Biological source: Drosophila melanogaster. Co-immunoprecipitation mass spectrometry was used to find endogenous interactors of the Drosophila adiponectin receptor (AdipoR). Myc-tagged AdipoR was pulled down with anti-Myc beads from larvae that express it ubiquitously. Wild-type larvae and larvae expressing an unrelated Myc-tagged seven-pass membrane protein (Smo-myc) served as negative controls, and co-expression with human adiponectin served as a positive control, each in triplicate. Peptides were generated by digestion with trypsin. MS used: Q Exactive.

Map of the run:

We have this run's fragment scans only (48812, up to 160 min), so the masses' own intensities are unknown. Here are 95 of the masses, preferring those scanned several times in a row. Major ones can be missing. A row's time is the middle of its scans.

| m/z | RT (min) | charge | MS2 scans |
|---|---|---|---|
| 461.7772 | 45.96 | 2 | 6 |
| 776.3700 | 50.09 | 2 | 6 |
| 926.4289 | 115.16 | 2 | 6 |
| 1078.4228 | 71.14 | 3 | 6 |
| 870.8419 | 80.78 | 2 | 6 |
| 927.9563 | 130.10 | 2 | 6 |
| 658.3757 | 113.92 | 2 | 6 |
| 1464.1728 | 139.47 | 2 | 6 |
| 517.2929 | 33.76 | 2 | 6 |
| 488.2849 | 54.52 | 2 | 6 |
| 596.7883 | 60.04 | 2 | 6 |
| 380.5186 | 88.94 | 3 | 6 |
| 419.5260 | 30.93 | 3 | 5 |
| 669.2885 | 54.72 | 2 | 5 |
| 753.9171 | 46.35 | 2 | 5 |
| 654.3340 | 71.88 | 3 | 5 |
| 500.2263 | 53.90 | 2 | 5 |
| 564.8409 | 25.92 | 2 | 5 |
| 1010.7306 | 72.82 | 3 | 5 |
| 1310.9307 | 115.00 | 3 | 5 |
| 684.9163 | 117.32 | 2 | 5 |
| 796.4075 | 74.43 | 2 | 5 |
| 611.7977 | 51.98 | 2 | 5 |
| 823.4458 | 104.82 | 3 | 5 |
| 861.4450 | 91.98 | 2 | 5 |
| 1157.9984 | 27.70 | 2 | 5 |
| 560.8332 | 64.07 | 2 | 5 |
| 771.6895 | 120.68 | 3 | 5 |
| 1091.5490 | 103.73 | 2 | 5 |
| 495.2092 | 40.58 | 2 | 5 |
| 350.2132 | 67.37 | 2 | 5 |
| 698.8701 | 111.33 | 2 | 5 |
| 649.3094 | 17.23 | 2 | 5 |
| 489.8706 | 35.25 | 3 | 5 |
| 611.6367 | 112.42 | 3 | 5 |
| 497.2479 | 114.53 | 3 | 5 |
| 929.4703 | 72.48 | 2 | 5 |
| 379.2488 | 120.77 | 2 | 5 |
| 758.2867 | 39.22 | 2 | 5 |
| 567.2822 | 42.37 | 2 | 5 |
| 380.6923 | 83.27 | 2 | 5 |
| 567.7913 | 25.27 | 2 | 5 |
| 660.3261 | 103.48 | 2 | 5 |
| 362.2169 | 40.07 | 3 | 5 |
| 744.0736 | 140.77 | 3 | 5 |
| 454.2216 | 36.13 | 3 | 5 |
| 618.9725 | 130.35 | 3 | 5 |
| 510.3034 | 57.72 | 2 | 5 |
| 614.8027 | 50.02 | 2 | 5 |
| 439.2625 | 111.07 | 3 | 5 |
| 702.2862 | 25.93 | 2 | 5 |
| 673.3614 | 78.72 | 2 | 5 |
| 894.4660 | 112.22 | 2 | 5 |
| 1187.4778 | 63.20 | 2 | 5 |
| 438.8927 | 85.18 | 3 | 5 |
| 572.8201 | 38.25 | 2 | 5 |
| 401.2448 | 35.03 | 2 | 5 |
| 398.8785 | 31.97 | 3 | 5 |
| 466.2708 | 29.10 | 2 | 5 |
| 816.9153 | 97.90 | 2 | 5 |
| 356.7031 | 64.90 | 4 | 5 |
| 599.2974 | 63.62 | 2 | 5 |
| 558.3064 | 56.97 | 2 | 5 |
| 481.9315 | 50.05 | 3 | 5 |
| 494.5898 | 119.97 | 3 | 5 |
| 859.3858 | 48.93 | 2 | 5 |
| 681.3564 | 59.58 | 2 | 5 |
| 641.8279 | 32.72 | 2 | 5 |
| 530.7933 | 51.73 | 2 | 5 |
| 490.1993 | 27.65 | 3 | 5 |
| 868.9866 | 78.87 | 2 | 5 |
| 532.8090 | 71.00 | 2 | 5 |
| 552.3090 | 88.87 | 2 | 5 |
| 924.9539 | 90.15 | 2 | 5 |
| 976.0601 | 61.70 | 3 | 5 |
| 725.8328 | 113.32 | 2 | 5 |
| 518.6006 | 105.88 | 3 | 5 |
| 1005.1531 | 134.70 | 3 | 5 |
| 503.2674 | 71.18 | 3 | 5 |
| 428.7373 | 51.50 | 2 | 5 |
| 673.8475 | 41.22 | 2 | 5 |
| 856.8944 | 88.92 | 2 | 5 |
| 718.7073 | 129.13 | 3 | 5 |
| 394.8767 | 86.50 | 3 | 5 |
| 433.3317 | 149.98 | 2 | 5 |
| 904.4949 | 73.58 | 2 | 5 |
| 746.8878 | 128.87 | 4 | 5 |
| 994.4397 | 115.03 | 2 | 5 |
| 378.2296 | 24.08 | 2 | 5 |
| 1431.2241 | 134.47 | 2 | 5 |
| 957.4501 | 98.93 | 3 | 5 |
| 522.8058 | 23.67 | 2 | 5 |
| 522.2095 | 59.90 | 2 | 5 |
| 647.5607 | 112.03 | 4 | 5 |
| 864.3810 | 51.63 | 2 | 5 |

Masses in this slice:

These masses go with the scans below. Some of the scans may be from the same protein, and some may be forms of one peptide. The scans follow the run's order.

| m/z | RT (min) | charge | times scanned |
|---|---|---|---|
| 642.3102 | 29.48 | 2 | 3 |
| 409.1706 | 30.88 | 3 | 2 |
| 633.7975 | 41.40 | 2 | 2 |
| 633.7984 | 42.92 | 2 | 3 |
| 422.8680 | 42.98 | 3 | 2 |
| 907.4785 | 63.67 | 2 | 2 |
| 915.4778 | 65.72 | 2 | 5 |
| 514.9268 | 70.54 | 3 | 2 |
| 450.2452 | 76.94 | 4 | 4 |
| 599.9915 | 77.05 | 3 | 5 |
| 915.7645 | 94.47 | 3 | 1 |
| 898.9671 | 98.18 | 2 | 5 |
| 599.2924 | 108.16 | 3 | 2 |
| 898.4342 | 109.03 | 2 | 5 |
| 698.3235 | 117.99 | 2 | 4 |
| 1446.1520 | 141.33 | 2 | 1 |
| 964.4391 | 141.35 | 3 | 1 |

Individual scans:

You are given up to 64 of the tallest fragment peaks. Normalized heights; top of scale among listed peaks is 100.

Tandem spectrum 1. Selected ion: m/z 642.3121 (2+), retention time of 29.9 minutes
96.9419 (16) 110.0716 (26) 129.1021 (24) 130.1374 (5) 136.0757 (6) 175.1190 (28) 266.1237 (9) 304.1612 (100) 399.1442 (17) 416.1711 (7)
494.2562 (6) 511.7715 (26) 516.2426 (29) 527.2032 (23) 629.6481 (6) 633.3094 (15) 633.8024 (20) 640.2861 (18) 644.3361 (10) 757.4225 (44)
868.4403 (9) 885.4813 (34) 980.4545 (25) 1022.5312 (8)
Putative peptide: C[Carbamidomethyl]THQLKPDER
Est. probability: 99%
Close rivals: none
Protein: Myosin-2 essential light chain (Mlc-c, P54357)
Explained peaks:
110.0716 → immonium H
175.1190 → y1
266.1237 → HQ internal
304.1612 → y2
399.1442 → b3
511.7715 → y8(2+)
516.2426 → y4
527.2032 → b4
633.3094 → parent-H2O(2+)
633.8024 → parent-NH3(2+)
640.2861 → b5
644.3361 → y5
757.4225 → y6
885.4813 → y7
980.4545 → b8
1022.5312 → y8

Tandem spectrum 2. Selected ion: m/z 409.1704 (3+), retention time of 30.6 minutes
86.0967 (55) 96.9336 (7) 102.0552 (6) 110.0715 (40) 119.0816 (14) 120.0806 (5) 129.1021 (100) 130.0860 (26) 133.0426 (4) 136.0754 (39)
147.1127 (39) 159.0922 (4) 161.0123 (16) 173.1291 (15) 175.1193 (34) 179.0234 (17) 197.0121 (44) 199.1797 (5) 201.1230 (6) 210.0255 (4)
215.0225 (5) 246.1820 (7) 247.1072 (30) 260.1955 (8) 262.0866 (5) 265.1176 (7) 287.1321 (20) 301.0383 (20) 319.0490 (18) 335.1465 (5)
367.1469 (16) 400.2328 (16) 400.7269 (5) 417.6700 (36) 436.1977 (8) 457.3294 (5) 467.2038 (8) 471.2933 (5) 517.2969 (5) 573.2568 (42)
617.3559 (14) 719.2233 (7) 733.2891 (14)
Putative peptide: none found

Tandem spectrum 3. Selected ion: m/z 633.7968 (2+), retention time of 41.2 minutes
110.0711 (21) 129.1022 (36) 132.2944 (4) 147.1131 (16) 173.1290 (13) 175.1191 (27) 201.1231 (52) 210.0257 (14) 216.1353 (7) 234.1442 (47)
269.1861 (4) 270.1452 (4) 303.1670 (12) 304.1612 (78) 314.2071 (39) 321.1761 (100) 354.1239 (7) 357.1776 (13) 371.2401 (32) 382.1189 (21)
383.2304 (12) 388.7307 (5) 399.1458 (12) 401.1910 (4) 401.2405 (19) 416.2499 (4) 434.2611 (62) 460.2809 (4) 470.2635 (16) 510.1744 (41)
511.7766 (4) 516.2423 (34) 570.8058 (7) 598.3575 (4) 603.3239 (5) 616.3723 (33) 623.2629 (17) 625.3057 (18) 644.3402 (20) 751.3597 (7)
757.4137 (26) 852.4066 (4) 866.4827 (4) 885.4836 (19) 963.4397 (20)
Compared with scan 1, the neutral mass is about 17.03 Da lighter. Shared peaks include scan 1's y1, y2, y4, y5, y6, y7 and y8(2+). Shifted by that mass: that scan's b3 to 382.1189, b4 to 510.1744, b5 to 623.2629, b8 to 963.4397.
Putative peptide: C[Pyro-carbamidomethyl]THQLKPDER
Est. probability: 75%
Close rivals: something else [25%]
Protein: Myosin-2 essential light chain (Mlc-c, P54357), if the peptide is right
Explained peaks:
110.0711 → immonium H
175.1191 → y1
304.1612 → y2
354.1239 → a3
382.1189 → b3
510.1744 → b4
511.7766 → y8(2+)
516.2423 → y4
623.2629 → b5
644.3402 → y5
751.3597 → b6
757.4137 → y6
885.4836 → y7
963.4397 → b8

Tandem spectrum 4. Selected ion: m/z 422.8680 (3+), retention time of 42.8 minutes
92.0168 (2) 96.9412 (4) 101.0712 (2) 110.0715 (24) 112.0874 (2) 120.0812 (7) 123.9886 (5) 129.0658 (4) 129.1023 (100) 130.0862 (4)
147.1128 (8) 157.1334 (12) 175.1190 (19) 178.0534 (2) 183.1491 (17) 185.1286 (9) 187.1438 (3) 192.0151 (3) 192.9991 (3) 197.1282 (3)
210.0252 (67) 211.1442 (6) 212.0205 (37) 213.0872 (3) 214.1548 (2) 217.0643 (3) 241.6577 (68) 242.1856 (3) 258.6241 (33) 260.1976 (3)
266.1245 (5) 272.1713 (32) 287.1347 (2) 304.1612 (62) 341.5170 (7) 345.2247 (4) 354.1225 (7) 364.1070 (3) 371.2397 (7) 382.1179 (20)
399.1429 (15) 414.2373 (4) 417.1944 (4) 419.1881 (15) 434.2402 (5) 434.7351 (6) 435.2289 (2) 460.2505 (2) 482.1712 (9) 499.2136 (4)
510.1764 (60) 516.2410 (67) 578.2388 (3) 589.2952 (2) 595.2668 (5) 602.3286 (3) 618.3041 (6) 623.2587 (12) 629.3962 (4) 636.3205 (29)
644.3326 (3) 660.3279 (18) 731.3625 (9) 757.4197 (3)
Relative to scan 1, this peptide measures about 17.03 Da lighter. Shared peaks include that scan's y1, y2, y4, y5 and y6. Moved by the same mass: that scan's b3 to 382.1179, b4 to 510.1764, b5 to 623.2587.
Putative peptide: C[Pyro-carbamidomethyl]THQLKPDER
Est. probability: 70%
Close rivals: something else [30%]
Protein: Myosin-2 essential light chain (Mlc-c, P54357), if the peptide is right
Explained peaks:
101.0712 → immonium Q
110.0715 → immonium H
112.0874 → immonium R-NH3
175.1190 → y1
217.0643 → a2
258.6241 → y4(2+)
287.1347 → y2-NH3
304.1612 → y2
341.5170 → y8(3+)
354.1225 → a3
364.1070 → b3-H2O
382.1179 → b3
417.1944 → parent-NH3(3+)
419.1881 → y3
434.2402 → y7-H2O(2+)
499.2136 → y4-NH3
510.1764 → b4
516.2410 → y4
595.2668 → a5
623.2587 → b5
644.3326 → y5
757.4197 → y6

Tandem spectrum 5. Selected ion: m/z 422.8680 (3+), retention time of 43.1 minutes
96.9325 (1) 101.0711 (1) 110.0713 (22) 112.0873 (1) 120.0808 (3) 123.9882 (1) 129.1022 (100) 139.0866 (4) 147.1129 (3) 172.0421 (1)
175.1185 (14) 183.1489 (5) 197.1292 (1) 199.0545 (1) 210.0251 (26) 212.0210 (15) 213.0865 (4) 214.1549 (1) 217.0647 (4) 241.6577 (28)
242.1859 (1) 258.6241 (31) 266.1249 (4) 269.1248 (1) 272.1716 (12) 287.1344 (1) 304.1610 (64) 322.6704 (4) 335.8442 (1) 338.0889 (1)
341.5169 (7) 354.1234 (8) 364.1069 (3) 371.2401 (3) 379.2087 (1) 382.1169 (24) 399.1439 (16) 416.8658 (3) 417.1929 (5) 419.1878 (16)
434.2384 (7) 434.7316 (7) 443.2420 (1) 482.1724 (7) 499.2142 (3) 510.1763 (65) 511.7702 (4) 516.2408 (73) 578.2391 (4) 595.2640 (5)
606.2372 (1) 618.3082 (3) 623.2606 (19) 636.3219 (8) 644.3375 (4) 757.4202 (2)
Compared with scan 1, this peptide measures about 17.03 Da lighter. The peaks in common include scan 1's y1, y2, y4, y5, y6 and y8(2+). Moved by the same mass: that scan's b3 to 382.1169, b4 to 510.1763, b5 to 623.2606.
Putative peptide: C[Pyro-carbamidomethyl]THQLKPDER
Est. probability: 75%
Close rivals: something else [25%]
Protein: Myosin-2 essential light chain (Mlc-c, P54357), if the peptide is right
Explained peaks:
101.0711 → immonium Q
110.0713 → immonium H
112.0873 → immonium R-NH3
175.1185 → y1
213.0865 → PD internal
217.0647 → a2
242.1859 → LK internal
258.6241 → y4(2+)
266.1249 → HQ internal
287.1344 → y2-NH3
304.1610 → y2
322.6704 → y5(2+)
341.5169 → y8(3+)
354.1234 → a3
364.1069 → b3-H2O
379.2087 → y6(2+)
382.1169 → b3
416.8658 → parent-H2O(3+)
417.1929 → parent-NH3(3+)
419.1878 → y3
434.2384 → y7-H2O(2+)
434.7316 → y7-NH3(2+)
443.2420 → y7(2+)
499.2142 → y4-NH3
510.1763 → b4
511.7702 → y8(2+)
516.2408 → y4
595.2640 → a5
606.2372 → b5-NH3
623.2606 → b5
644.3375 → y5
757.4202 → y6

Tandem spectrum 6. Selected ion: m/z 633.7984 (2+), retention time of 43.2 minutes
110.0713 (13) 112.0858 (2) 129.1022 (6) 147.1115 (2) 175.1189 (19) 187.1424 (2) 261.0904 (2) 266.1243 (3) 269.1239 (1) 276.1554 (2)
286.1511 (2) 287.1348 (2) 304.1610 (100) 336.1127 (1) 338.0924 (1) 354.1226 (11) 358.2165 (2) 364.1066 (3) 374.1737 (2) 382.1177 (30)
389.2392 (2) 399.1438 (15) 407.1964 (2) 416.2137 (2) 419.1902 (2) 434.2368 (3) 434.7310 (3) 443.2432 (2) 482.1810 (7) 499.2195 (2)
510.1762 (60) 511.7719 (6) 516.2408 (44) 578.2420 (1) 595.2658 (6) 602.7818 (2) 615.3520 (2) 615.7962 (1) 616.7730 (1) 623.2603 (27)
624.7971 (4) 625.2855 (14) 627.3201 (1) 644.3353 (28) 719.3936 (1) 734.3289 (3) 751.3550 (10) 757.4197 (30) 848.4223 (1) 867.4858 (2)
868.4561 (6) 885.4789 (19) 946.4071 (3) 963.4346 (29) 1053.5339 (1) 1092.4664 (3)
Compared with scan 1, the neutral mass is about 17.03 Da lighter. Shared peaks include scan 1's y1, y2, y4, y5, y6, y7 and y8(2+). Moved by the same mass: scan 1's b3 to 382.1177, b4 to 510.1762, b5 to 623.2603, b8 to 963.4346.
Putative peptide: C[Pyro-carbamidomethyl]THQLKPDER
Est. probability: 75%
Close rivals: something else [25%]
Protein: Myosin-2 essential light chain (Mlc-c, P54357), if the peptide is right
Explained peaks:
110.0713 → immonium H
112.0858 → immonium R-NH3
175.1189 → y1
266.1243 → HQ internal
286.1511 → y2-H2O
287.1348 → y2-NH3
304.1610 → y2
354.1226 → a3
364.1066 → b3-H2O
382.1177 → b3
419.1902 → y3
434.2368 → y7-H2O(2+)
434.7310 → y7-NH3(2+)
443.2432 → y7(2+)
482.1810 → a4
499.2195 → y4-NH3
510.1762 → b4
511.7719 → y8(2+)
516.2408 → y4
595.2658 → a5
623.2603 → b5
624.7971 → parent-H2O(2+)
625.2855 → parent-NH3(2+)
644.3353 → y5
734.3289 → b6-NH3
751.3550 → b6
757.4197 → y6
868.4561 → y7-NH3
885.4789 → y7
946.4071 → b8-NH3
963.4346 → b8

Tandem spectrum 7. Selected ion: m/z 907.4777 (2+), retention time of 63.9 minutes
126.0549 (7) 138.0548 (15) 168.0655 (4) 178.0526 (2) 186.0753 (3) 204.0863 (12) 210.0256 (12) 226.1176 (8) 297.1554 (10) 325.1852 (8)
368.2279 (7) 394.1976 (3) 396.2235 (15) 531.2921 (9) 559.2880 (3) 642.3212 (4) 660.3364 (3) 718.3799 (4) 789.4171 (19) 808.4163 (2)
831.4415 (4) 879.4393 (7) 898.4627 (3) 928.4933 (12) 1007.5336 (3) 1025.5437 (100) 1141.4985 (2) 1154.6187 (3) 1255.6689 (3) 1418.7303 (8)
Putative peptide: not identified

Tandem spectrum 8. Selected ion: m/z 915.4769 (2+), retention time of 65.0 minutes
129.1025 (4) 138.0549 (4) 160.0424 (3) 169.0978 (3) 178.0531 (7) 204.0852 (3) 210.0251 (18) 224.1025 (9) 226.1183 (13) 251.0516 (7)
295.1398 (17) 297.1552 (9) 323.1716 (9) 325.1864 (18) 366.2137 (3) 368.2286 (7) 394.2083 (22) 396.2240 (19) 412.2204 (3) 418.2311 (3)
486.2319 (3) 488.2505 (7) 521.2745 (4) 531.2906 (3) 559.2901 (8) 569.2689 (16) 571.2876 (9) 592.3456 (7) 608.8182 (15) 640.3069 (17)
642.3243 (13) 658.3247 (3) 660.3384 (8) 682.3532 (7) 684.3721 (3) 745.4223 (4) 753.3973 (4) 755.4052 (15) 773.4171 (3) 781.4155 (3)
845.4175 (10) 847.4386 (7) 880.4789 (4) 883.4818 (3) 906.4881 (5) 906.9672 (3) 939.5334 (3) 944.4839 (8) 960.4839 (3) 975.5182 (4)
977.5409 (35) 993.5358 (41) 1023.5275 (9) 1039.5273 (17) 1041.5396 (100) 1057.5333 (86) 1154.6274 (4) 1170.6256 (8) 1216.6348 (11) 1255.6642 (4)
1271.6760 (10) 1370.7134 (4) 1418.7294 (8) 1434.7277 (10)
Putative peptide: APQVYTIP[Oxidation]PPKEQM[Oxidation]AK
Est. probability: 35%
Close rivals: APQVYTIPP[Oxidation]PKEQM[Oxidation]AK [25%]; APQVYTIPPP[Oxidation]KEQM[Oxidation]AK [5%]; something else [35%]
These differ only in where the modification sits.
Explained peaks (first sequence):
129.1025 → y1-H2O
169.0978 → b2
297.1552 → b3
325.1864 → PQV internal
368.2286 → a4
396.2240 → b4
488.2505 → PQVY internal
531.2906 → a5
559.2901 → b5
642.3243 → b6-H2O
660.3384 → b6
745.4223 → a7
755.4052 → b7-H2O
773.4171 → b7
847.4386 → y7
883.4818 → parent-CH4SO(2+)
906.4881 → parent-H2O(2+)
906.9672 → parent-NH3(2+)
944.4839 → y8
993.5358 → y9-CH4SO
1039.5273 → y9-H2O
1057.5333 → y9
1170.6256 → y10
1271.6760 → y11
1434.7277 → y12

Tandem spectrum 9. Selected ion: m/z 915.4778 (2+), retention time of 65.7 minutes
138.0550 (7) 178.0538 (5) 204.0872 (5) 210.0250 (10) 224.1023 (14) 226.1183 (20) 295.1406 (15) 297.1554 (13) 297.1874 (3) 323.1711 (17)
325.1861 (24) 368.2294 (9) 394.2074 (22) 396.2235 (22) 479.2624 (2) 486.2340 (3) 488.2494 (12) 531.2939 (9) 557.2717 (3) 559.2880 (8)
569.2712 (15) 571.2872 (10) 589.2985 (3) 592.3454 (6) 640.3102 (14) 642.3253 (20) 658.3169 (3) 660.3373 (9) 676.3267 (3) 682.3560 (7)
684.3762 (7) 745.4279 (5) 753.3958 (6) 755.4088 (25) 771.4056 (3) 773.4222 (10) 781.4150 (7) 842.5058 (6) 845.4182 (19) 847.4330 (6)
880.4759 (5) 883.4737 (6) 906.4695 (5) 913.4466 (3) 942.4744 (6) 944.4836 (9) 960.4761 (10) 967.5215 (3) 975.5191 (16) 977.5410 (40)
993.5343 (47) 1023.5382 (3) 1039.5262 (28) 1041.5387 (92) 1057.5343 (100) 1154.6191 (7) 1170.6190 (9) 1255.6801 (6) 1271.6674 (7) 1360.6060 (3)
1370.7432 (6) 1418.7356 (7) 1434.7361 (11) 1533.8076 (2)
Putative peptide: APQVYTIPP[Oxidation]PKEQM[Oxidation]AK
Est. probability: 25%
Close rivals: APQVYTIP[Oxidation]PPKEQM[Oxidation]AK [5%]; APQVYTIPPP[Oxidation]KEQM[Oxidation]AK [5%]; something else [65%]
These differ only in where the modification sits.
Explained peaks (first sequence):
297.1554 → b3
325.1861 → PQV internal
368.2294 → a4
396.2235 → b4
488.2494 → PQVY internal
531.2939 → a5
559.2880 → b5
589.2985 → PQVYT internal
642.3253 → b6-H2O
660.3373 → b6
745.4279 → a7
755.4088 → b7-H2O
773.4222 → b7
847.4330 → y7
883.4737 → parent-CH4SO(2+)
906.4695 → parent-H2O(2+)
942.4744 → y8-H2O
960.4761 → y8
993.5343 → y9-CH4SO
1039.5262 → y9-H2O
1057.5343 → y9
1170.6190 → y10
1271.6674 → y11
1434.7361 → y12
1533.8076 → y13

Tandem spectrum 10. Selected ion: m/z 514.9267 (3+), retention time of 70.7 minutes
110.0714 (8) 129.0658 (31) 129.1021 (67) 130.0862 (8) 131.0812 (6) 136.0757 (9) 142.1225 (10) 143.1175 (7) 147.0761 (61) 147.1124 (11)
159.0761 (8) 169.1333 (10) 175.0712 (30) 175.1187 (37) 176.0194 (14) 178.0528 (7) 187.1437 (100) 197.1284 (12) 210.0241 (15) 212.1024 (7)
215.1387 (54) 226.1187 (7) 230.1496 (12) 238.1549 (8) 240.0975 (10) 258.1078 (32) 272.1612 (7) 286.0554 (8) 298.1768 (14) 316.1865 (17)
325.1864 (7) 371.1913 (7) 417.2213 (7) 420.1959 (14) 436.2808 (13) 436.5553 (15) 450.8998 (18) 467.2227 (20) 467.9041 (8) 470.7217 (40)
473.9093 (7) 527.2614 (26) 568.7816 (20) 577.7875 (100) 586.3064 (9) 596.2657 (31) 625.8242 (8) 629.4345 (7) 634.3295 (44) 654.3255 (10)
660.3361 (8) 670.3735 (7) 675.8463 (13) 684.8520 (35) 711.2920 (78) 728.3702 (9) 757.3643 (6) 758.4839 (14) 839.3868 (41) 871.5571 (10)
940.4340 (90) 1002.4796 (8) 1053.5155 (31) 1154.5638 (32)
Putative peptide: unassigned

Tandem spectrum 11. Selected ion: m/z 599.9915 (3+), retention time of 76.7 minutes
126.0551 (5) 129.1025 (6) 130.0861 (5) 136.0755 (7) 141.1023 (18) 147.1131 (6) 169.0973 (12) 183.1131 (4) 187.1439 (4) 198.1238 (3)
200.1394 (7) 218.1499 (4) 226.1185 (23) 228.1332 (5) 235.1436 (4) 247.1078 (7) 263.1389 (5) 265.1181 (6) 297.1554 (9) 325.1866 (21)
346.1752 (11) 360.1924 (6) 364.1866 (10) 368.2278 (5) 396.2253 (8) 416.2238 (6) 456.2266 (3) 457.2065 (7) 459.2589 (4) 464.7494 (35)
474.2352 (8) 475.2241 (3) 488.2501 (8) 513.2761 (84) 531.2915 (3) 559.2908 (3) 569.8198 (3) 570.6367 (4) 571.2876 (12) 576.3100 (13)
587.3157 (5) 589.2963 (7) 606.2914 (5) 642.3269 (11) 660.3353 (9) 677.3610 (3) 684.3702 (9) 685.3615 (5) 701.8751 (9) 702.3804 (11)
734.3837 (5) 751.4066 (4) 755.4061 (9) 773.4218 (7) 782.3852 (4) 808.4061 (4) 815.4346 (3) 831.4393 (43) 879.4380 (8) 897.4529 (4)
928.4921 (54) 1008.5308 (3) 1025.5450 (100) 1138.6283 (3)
Putative peptide: APQVYTIPPPKEQMAK
Est. probability: 99%
Close rivals: none
Explained peaks:
129.1025 → y1-H2O
130.0861 → y1-NH3
136.0755 → immonium Y
141.1023 → a2
147.1131 → y1
169.0973 → b2
198.1238 → PQ-CO internal
200.1394 → y2-H2O
218.1499 → y2
226.1185 → PQ internal
228.1332 → QV internal
235.1436 → VY-CO internal
247.1078 → YT-H2O internal
263.1389 → VY internal
265.1181 → YT internal
297.1554 → b3
325.1866 → PQV internal
346.1752 → VYT-H2O internal
364.1866 → VYT internal
368.2278 → a4
396.2253 → b4
416.2238 → y7(2+)
464.7494 → y8(2+)
488.2501 → PQVY internal
513.2761 → y9(2+)
531.2915 → a5
559.2908 → b5
569.8198 → y10(2+)
576.3100 → y15(3+)
589.2963 → PQVYT internal
606.2914 → y5
642.3269 → b6-H2O
660.3353 → b6
677.3610 → PPPKEQ internal
701.8751 → y12(2+)
702.3804 → PQVYTI internal
734.3837 → y6
751.4066 → y13(2+)
755.4061 → b7-H2O
773.4218 → b7
815.4346 → y14(2+)
831.4393 → y7
928.4921 → y8
1025.5450 → y9
1138.6283 → y10

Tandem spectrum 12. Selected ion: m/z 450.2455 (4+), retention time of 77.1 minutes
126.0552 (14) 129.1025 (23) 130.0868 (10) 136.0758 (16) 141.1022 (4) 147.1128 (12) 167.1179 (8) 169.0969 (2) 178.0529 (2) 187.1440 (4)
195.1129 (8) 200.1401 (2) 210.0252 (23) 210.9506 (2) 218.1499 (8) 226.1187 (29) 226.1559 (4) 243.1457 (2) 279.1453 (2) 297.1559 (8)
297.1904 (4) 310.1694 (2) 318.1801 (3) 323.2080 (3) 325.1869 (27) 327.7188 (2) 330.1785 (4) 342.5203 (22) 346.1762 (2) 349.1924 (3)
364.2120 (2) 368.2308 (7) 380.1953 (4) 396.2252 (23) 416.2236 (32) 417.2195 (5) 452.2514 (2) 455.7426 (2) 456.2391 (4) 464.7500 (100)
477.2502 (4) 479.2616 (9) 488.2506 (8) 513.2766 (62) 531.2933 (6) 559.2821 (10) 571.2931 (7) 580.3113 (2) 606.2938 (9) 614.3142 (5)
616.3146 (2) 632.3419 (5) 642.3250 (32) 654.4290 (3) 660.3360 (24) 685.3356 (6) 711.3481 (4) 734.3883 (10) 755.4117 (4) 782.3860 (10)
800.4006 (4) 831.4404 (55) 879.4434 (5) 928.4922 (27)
The same neutral mass as scan 11, in a different charge state and at about the same time. Shared peaks include scan 11's y2, y5, y6, y7, y7(2+), y8, y8(2+) and y9(2+).
Putative peptide: APQVYTIPPPKEQMAK
Est. probability: 99%
Close rivals: none
Explained peaks:
129.1025 → y1-H2O
130.0868 → y1-NH3
136.0758 → immonium Y
141.1022 → a2
147.1128 → y1
167.1179 → PP-CO internal
169.0969 → b2
195.1129 → PP internal
200.1401 → y2-H2O
218.1499 → y2
226.1187 → PQ internal
226.1559 → PK internal
279.1453 → b3-H2O
297.1559 → b3
310.1694 → y8(3+)
323.2080 → PPK internal
325.1869 → PQV internal
342.5203 → y9(3+)
349.1924 → y3
368.2308 → a4
396.2252 → b4
416.2236 → y7(2+)
452.2514 → PPKE internal
455.7426 → y8-H2O(2+)
456.2391 → y8-NH3(2+)
464.7500 → y8(2+)
477.2502 → y4
488.2506 → PQVY internal
513.2766 → y9(2+)
580.3113 → PPKEQ internal
606.2938 → y5
632.3419 → a6
642.3250 → b6-H2O
660.3360 → b6
685.3356 → PKEQMA internal
711.3481 → PPKEQM internal
734.3883 → y6
755.4117 → b7-H2O
831.4404 → y7
928.4922 → y8

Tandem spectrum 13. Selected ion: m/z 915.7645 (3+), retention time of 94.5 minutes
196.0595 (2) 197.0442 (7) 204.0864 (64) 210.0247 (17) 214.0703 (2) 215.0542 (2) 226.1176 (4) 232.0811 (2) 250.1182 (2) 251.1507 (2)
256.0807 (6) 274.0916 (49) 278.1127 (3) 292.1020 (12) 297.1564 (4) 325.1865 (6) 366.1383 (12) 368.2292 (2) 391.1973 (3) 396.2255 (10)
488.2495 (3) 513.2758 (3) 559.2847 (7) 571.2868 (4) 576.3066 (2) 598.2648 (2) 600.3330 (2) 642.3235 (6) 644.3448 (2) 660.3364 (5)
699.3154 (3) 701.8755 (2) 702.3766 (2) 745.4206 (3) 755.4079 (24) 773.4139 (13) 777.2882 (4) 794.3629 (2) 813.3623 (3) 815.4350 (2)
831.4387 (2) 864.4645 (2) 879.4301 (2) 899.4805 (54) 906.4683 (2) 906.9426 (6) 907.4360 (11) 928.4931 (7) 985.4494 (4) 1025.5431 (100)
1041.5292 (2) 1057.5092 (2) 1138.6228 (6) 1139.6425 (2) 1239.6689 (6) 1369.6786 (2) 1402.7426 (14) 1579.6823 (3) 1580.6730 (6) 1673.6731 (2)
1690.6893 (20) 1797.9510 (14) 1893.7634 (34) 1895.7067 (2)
Putative peptide: APQVYT[Glycan:O-HexNAc1Hex1NeuAc2]IPPPKEQMAK
Est. probability: 90%
Close rivals: none
Explained peaks:
204.0864 → HexNAc
226.1176 → PQ internal
274.0916 → NeuAc-H2O
292.1020 → NeuAc
297.1564 → b3
325.1865 → PQV internal
366.1383 → HexHexNAc
368.2292 → a4
391.1973 → QVY internal
396.2255 → b4
488.2495 → PQVY internal
513.2758 → y9(2+)
559.2847 → b5
576.3066 → y15(3+)
642.3235 → b6-H2O
660.3364 → b6
701.8755 → y12(2+)
702.3766 → PQVYTI internal
745.4206 → a7
755.4079 → b7-H2O
773.4139 → b7
815.4350 → y14(2+)
831.4387 → y7
899.4805 → Y0(2+)
928.4931 → y8
1025.5431 → y9
1138.6228 → y10
1239.6689 → y11
1402.7426 → y12
1797.9510 → Y0

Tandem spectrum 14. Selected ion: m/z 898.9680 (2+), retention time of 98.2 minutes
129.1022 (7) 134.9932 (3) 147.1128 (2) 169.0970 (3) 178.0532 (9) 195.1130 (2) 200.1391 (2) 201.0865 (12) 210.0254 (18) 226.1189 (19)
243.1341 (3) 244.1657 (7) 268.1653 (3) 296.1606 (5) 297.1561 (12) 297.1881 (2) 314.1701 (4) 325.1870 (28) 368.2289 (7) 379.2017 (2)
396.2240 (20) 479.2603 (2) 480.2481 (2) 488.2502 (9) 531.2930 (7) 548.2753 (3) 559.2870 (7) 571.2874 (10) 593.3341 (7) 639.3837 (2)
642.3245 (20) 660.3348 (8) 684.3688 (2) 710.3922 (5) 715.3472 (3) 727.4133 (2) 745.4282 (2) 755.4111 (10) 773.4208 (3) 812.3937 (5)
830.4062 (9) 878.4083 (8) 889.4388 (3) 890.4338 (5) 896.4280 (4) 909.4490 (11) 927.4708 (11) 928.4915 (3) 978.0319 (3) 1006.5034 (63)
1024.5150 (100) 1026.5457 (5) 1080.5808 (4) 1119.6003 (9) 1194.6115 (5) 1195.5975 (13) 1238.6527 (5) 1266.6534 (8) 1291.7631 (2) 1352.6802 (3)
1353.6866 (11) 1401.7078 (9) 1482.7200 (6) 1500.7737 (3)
Relative to scan 11, this peptide measures about 1.03 Da lighter. Recurring here: scan 11's b2, b3, b4, b5, b6, b7 and y1. Shifted by that mass: scan 11's y7 to 830.4062, y9 to 1024.5150.
Putative peptide: APQVYTIPPPKEQ[Ammonia-loss]M[Oxidation]AK
Est. probability: 65%
Close rivals: something else [35%]
Explained peaks:
129.1022 → y1-H2O
147.1128 → y1
169.0970 → b2
195.1130 → PP internal
200.1391 → y2-H2O
226.1189 → PQ internal
297.1561 → b3
325.1870 → PQV internal
368.2289 → a4
379.2017 → b4-NH3
396.2240 → b4
488.2502 → PQVY internal
531.2930 → a5
559.2870 → b5
642.3245 → b6-H2O
660.3348 → b6
715.3472 → y6-H2O
745.4282 → a7
755.4111 → b7-H2O
773.4208 → b7
812.3937 → y7-H2O
830.4062 → y7
909.4490 → y8-H2O
1006.5034 → y9-H2O
1024.5150 → y9
1238.6527 → y11
1401.7078 → y12
1500.7737 → y13

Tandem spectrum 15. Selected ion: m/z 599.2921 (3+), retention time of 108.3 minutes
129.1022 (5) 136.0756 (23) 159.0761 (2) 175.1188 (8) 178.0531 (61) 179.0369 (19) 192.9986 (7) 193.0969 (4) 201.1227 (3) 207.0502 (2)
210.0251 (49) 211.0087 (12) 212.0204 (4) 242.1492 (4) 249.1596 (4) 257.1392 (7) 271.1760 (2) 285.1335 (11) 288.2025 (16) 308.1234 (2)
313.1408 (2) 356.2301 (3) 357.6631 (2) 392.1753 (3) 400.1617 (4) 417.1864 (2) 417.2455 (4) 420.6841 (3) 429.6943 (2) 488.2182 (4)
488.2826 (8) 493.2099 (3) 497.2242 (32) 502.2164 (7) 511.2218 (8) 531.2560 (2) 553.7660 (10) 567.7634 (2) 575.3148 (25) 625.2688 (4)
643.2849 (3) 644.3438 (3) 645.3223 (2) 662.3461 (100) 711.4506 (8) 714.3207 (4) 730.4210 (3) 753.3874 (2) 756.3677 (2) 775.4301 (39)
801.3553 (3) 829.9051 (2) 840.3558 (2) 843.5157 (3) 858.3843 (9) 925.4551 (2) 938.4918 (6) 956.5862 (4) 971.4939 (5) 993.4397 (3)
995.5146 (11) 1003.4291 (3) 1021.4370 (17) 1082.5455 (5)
Putative peptide: HFDKDASGYISSAELR
Est. probability: 99%
Close rivals: none
Protein: Myosin-2 essential light chain (Mlc-c, P54357)
Explained peaks:
136.0756 → immonium Y
159.0761 → AS internal
175.1188 → y1
201.1227 → IS internal
257.1392 → a2
271.1760 → y2-NH3
285.1335 → b2
288.2025 → y2
308.1234 → SGY internal
313.1408 → b5-H2O(2+)
357.6631 → b6(2+)
392.1753 → b7-H2O(2+)
400.1617 → b3
417.2455 → y3
420.6841 → b8-H2O(2+)
429.6943 → b8(2+)
488.2826 → y4
502.2164 → b9-H2O(2+)
511.2218 → b9(2+)
567.7634 → b10(2+)
575.3148 → y5
625.2688 → b5-H2O
643.2849 → b5
645.3223 → y6-NH3
662.3461 → y6
714.3207 → b6
756.3677 → y14(2+)
775.4301 → y7
801.3553 → b7
829.9051 → y15(2+)
840.3558 → b8-H2O
938.4918 → y8
993.4397 → a9
995.5146 → y9
1003.4291 → b9-H2O
1021.4370 → b9
1082.5455 → y10

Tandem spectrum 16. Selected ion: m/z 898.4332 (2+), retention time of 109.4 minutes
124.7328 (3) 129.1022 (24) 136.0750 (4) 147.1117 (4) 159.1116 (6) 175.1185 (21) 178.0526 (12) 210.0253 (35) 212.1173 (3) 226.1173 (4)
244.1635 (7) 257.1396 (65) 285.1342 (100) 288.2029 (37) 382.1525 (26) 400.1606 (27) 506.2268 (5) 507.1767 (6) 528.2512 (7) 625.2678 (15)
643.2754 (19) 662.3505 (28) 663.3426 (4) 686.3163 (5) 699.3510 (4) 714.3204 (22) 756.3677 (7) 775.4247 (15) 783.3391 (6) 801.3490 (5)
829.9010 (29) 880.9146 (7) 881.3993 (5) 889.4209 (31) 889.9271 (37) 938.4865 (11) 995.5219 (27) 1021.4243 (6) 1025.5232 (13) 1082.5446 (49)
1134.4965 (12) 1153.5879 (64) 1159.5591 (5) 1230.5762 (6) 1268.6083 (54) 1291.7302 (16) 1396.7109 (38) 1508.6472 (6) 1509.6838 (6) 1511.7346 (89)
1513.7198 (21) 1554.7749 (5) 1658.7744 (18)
Same neutral mass as scan 15, at another charge. Shared peaks include scan 15's y2, y6, y7, y8, y9, y10, y14(2+) and y15(2+).
Putative peptide: HFDKDASGYISSAELR
Est. probability: 99%
Close rivals: none
Protein: Myosin-2 essential light chain (Mlc-c, P54357)
Explained peaks:
136.0750 → immonium Y
175.1185 → y1
257.1396 → a2
285.1342 → b2
288.2029 → y2
382.1525 → b3-H2O
400.1606 → b3
506.2268 → FDKD internal
528.2512 → b4
625.2678 → b5-H2O
643.2754 → b5
662.3505 → y6
714.3204 → b6
756.3677 → y14(2+)
775.4247 → y7
783.3391 → b7-H2O
801.3490 → b7
829.9010 → y15(2+)
889.4209 → parent-H2O(2+)
889.9271 → parent-NH3(2+)
938.4865 → y8
995.5219 → y9
1021.4243 → b9
1082.5446 → y10
1153.5879 → y11
1268.6083 → y12
1396.7109 → y13
1508.6472 → b14
1511.7346 → y14
1658.7744 → y15

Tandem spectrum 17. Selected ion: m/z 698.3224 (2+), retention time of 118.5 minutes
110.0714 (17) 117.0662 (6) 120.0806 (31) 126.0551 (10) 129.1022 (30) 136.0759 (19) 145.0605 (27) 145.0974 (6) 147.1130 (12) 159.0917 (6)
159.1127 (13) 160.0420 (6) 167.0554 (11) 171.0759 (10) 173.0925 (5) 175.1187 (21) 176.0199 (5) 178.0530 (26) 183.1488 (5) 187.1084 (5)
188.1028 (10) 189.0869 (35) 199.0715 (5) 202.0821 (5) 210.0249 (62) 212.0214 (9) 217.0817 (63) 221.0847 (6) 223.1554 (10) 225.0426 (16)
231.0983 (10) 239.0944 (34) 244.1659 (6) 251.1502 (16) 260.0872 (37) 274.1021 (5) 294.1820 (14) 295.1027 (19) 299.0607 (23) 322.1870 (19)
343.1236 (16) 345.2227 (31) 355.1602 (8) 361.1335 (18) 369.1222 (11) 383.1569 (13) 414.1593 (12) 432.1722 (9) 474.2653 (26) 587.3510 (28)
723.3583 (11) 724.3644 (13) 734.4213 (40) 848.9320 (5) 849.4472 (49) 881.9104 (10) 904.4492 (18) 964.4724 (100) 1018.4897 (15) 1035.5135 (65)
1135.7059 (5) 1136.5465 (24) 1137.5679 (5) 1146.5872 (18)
Putative peptide: SGDTADDFIEGLR
Est. probability: 99%
Close rivals: none
Protein: Myosin-2 essential light chain (Mlc-c, P54357)
Explained peaks:
117.0662 → a2
120.0806 → immonium F
145.0605 → b2
145.0974 → TA-CO internal
173.0925 → TA internal
175.1187 → y1
189.0869 → DT-CO internal
199.0715 → DT-H2O internal
217.0817 → DT internal
260.0872 → b3
274.1021 → GDT internal
343.1236 → b4-H2O
345.2227 → y3
361.1335 → b4
414.1593 → b5-H2O
432.1722 → b5
474.2653 → y4
587.3510 → y5
734.4213 → y6
849.4472 → y7
964.4724 → y8
1018.4897 → y9-NH3
1035.5135 → y9
1136.5465 → y10

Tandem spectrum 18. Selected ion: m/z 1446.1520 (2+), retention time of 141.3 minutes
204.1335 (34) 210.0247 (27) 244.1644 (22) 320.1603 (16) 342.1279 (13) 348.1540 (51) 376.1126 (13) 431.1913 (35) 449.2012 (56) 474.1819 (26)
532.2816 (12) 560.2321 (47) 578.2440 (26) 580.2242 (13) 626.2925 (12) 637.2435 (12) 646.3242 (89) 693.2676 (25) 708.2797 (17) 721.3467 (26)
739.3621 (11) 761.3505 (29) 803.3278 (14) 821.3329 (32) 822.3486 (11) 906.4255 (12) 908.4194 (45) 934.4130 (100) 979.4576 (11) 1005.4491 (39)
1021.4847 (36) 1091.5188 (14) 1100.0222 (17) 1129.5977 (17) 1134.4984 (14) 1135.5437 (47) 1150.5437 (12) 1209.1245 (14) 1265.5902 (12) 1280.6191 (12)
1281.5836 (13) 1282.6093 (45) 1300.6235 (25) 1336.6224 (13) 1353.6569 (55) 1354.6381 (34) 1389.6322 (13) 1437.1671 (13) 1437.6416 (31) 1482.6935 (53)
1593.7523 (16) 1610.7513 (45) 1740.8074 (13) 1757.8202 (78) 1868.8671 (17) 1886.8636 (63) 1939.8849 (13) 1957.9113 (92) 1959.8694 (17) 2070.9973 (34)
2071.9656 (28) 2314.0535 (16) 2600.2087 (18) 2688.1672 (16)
Putative peptide: [Acetyl]-AAYTEDQLAEFQEAFNLFDNRGDGK
Est. probability: 90%
Close rivals: none
Protein: Myosin-2 essential light chain (Mlc-c, P54357)
Explained peaks:
204.1335 → y2
320.1603 → a3
348.1540 → b3
431.1913 → b4-H2O
449.2012 → b4
474.1819 → TEDQ internal
532.2816 → y5
560.2321 → b5-H2O
578.2440 → b5
646.3242 → y6
693.2676 → b6
761.3505 → y7
821.3329 → b7
908.4194 → y8
934.4130 → b8
979.4576 → y17(2+)
1005.4491 → b9
1091.5188 → y19-NH3(2+)
1100.0222 → y19(2+)
1134.4984 → b10
1135.5437 → y10
1265.5902 → y11-NH3
1282.6093 → y11
1336.6224 → y12-NH3
1353.6569 → y12
1389.6322 → y24(2+)
1437.6416 → parent-NH3(2+)
1482.6935 → y13
1610.7513 → y14
1740.8074 → y15-NH3
1757.8202 → y15
1868.8671 → y16-H2O
1886.8636 → y16
1939.8849 → y17-H2O
1957.9113 → y17
2070.9973 → y18
2314.0535 → y20
2688.1672 → b23

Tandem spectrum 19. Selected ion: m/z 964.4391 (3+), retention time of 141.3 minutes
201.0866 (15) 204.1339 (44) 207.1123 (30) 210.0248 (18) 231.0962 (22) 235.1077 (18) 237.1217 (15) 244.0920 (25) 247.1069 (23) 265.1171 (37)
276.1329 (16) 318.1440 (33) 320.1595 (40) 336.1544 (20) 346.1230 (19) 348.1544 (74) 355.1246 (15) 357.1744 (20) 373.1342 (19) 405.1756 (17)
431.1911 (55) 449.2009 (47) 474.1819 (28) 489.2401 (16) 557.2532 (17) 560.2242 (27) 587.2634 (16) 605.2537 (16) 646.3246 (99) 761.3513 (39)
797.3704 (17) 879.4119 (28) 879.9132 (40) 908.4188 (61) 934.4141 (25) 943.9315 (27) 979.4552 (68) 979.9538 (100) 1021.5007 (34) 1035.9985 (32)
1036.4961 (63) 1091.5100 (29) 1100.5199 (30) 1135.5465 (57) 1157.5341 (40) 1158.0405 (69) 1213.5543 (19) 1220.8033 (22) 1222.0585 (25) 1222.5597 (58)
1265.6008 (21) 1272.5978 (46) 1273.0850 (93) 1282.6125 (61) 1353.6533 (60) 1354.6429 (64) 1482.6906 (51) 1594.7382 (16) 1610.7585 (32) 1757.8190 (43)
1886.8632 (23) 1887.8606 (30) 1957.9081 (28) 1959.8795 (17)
The same neutral mass as scan 18, in a different charge state and at about the same time. Shared peaks include scan 18's y11, y12, y13, y14, y15, y16, y17 and y17(2+).
Putative peptide: [Acetyl]-AAYTEDQLAEFQEAFNLFDNRGDGK
Est. probability: 99%
Close rivals: none
Protein: Myosin-2 essential light chain (Mlc-c, P54357)
Explained peaks:
201.0866 → AE internal
204.1339 → y2
207.1123 → AY-CO internal
231.0962 → TE internal
235.1077 → AY internal
237.1217 → YT-CO internal
244.0920 → DQ internal
247.1069 → YT-H2O internal
265.1171 → YT internal
276.1329 → FQ internal
318.1440 → AYT-H2O internal
320.1595 → a3
336.1544 → AYT internal
346.1230 → TED internal
348.1544 → b3
355.1246 → EDQ-H2O internal
357.1744 → DQL internal
373.1342 → EDQ internal
405.1756 → EFQ internal
431.1911 → b4-H2O
449.2009 → b4
474.1819 → TEDQ internal
646.3246 → y6
761.3513 → y7
797.3704 → y14-NH3(2+)
879.4119 → y15(2+)
879.9132 → y15(2+)+i
908.4188 → y8
934.4141 → b8
943.9315 → y16(2+)
979.4552 → y17(2+)
979.9538 → y17(2+)+i
1021.5007 → y9
1035.9985 → y18(2+)
1036.4961 → y18(2+)+i
1091.5100 → y19-NH3(2+)
1135.5465 → y10
1157.5341 → y20(2+)
1158.0405 → y20(2+)+i
1213.5543 → y21-NH3(2+)
1222.0585 → y21(2+)
1222.5597 → y21(2+)+i
1265.6008 → y11-NH3
1282.6125 → y11
1353.6533 → y12
1482.6906 → y13
1610.7585 → y14
1757.8190 → y15
1886.8632 → y16
1887.8606 → y16+i
1957.9081 → y17

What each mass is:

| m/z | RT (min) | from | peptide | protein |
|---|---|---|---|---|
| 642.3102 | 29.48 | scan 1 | C[Carbamidomethyl]THQLKPDER | Mlc-c |
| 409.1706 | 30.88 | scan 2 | unknown | - |
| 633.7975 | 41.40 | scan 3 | C[Pyro-carbamidomethyl]THQLKPDER (uncertain) | Mlc-c, if the peptide is right |
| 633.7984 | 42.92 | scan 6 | C[Pyro-carbamidomethyl]THQLKPDER (uncertain) | Mlc-c, if the peptide is right |
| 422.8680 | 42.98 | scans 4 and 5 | C[Pyro-carbamidomethyl]THQLKPDER (uncertain) | Mlc-c, if the peptide is right |
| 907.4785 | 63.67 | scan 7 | unknown | - |
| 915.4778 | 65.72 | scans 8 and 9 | APQVYTIP[Oxidation]PPKEQM[Oxidation]AK (only a guess) | - |
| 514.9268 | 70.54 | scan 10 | unknown | - |
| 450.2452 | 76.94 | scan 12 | APQVYTIPPPKEQMAK | - |
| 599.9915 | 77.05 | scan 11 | APQVYTIPPPKEQMAK | - |
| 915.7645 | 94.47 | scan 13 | APQVYT[Glycan:O-HexNAc1Hex1NeuAc2]IPPPKEQMAK | - |
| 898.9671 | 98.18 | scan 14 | APQVYTIPPPKEQ[Ammonia-loss]M[Oxidation]AK (uncertain) | - |
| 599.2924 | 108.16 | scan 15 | HFDKDASGYISSAELR | Mlc-c |
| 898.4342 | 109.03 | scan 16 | HFDKDASGYISSAELR | Mlc-c |
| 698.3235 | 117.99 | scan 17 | SGDTADDFIEGLR | Mlc-c |
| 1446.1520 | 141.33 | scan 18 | [Acetyl]-AAYTEDQLAEFQEAFNLFDNRGDGK | Mlc-c |
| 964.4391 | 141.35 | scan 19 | [Acetyl]-AAYTEDQLAEFQEAFNLFDNRGDGK | Mlc-c |

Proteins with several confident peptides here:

- Scans 1, 15, 16, 17, 18 and 19: 4 peptides of Myosin-2 essential light chain (Mlc-c, P54357). These scans cover residues 2-26, 51-60 and 78-106 of its 147 residues. Scans 3, 4, 5 and 6 may belong here too.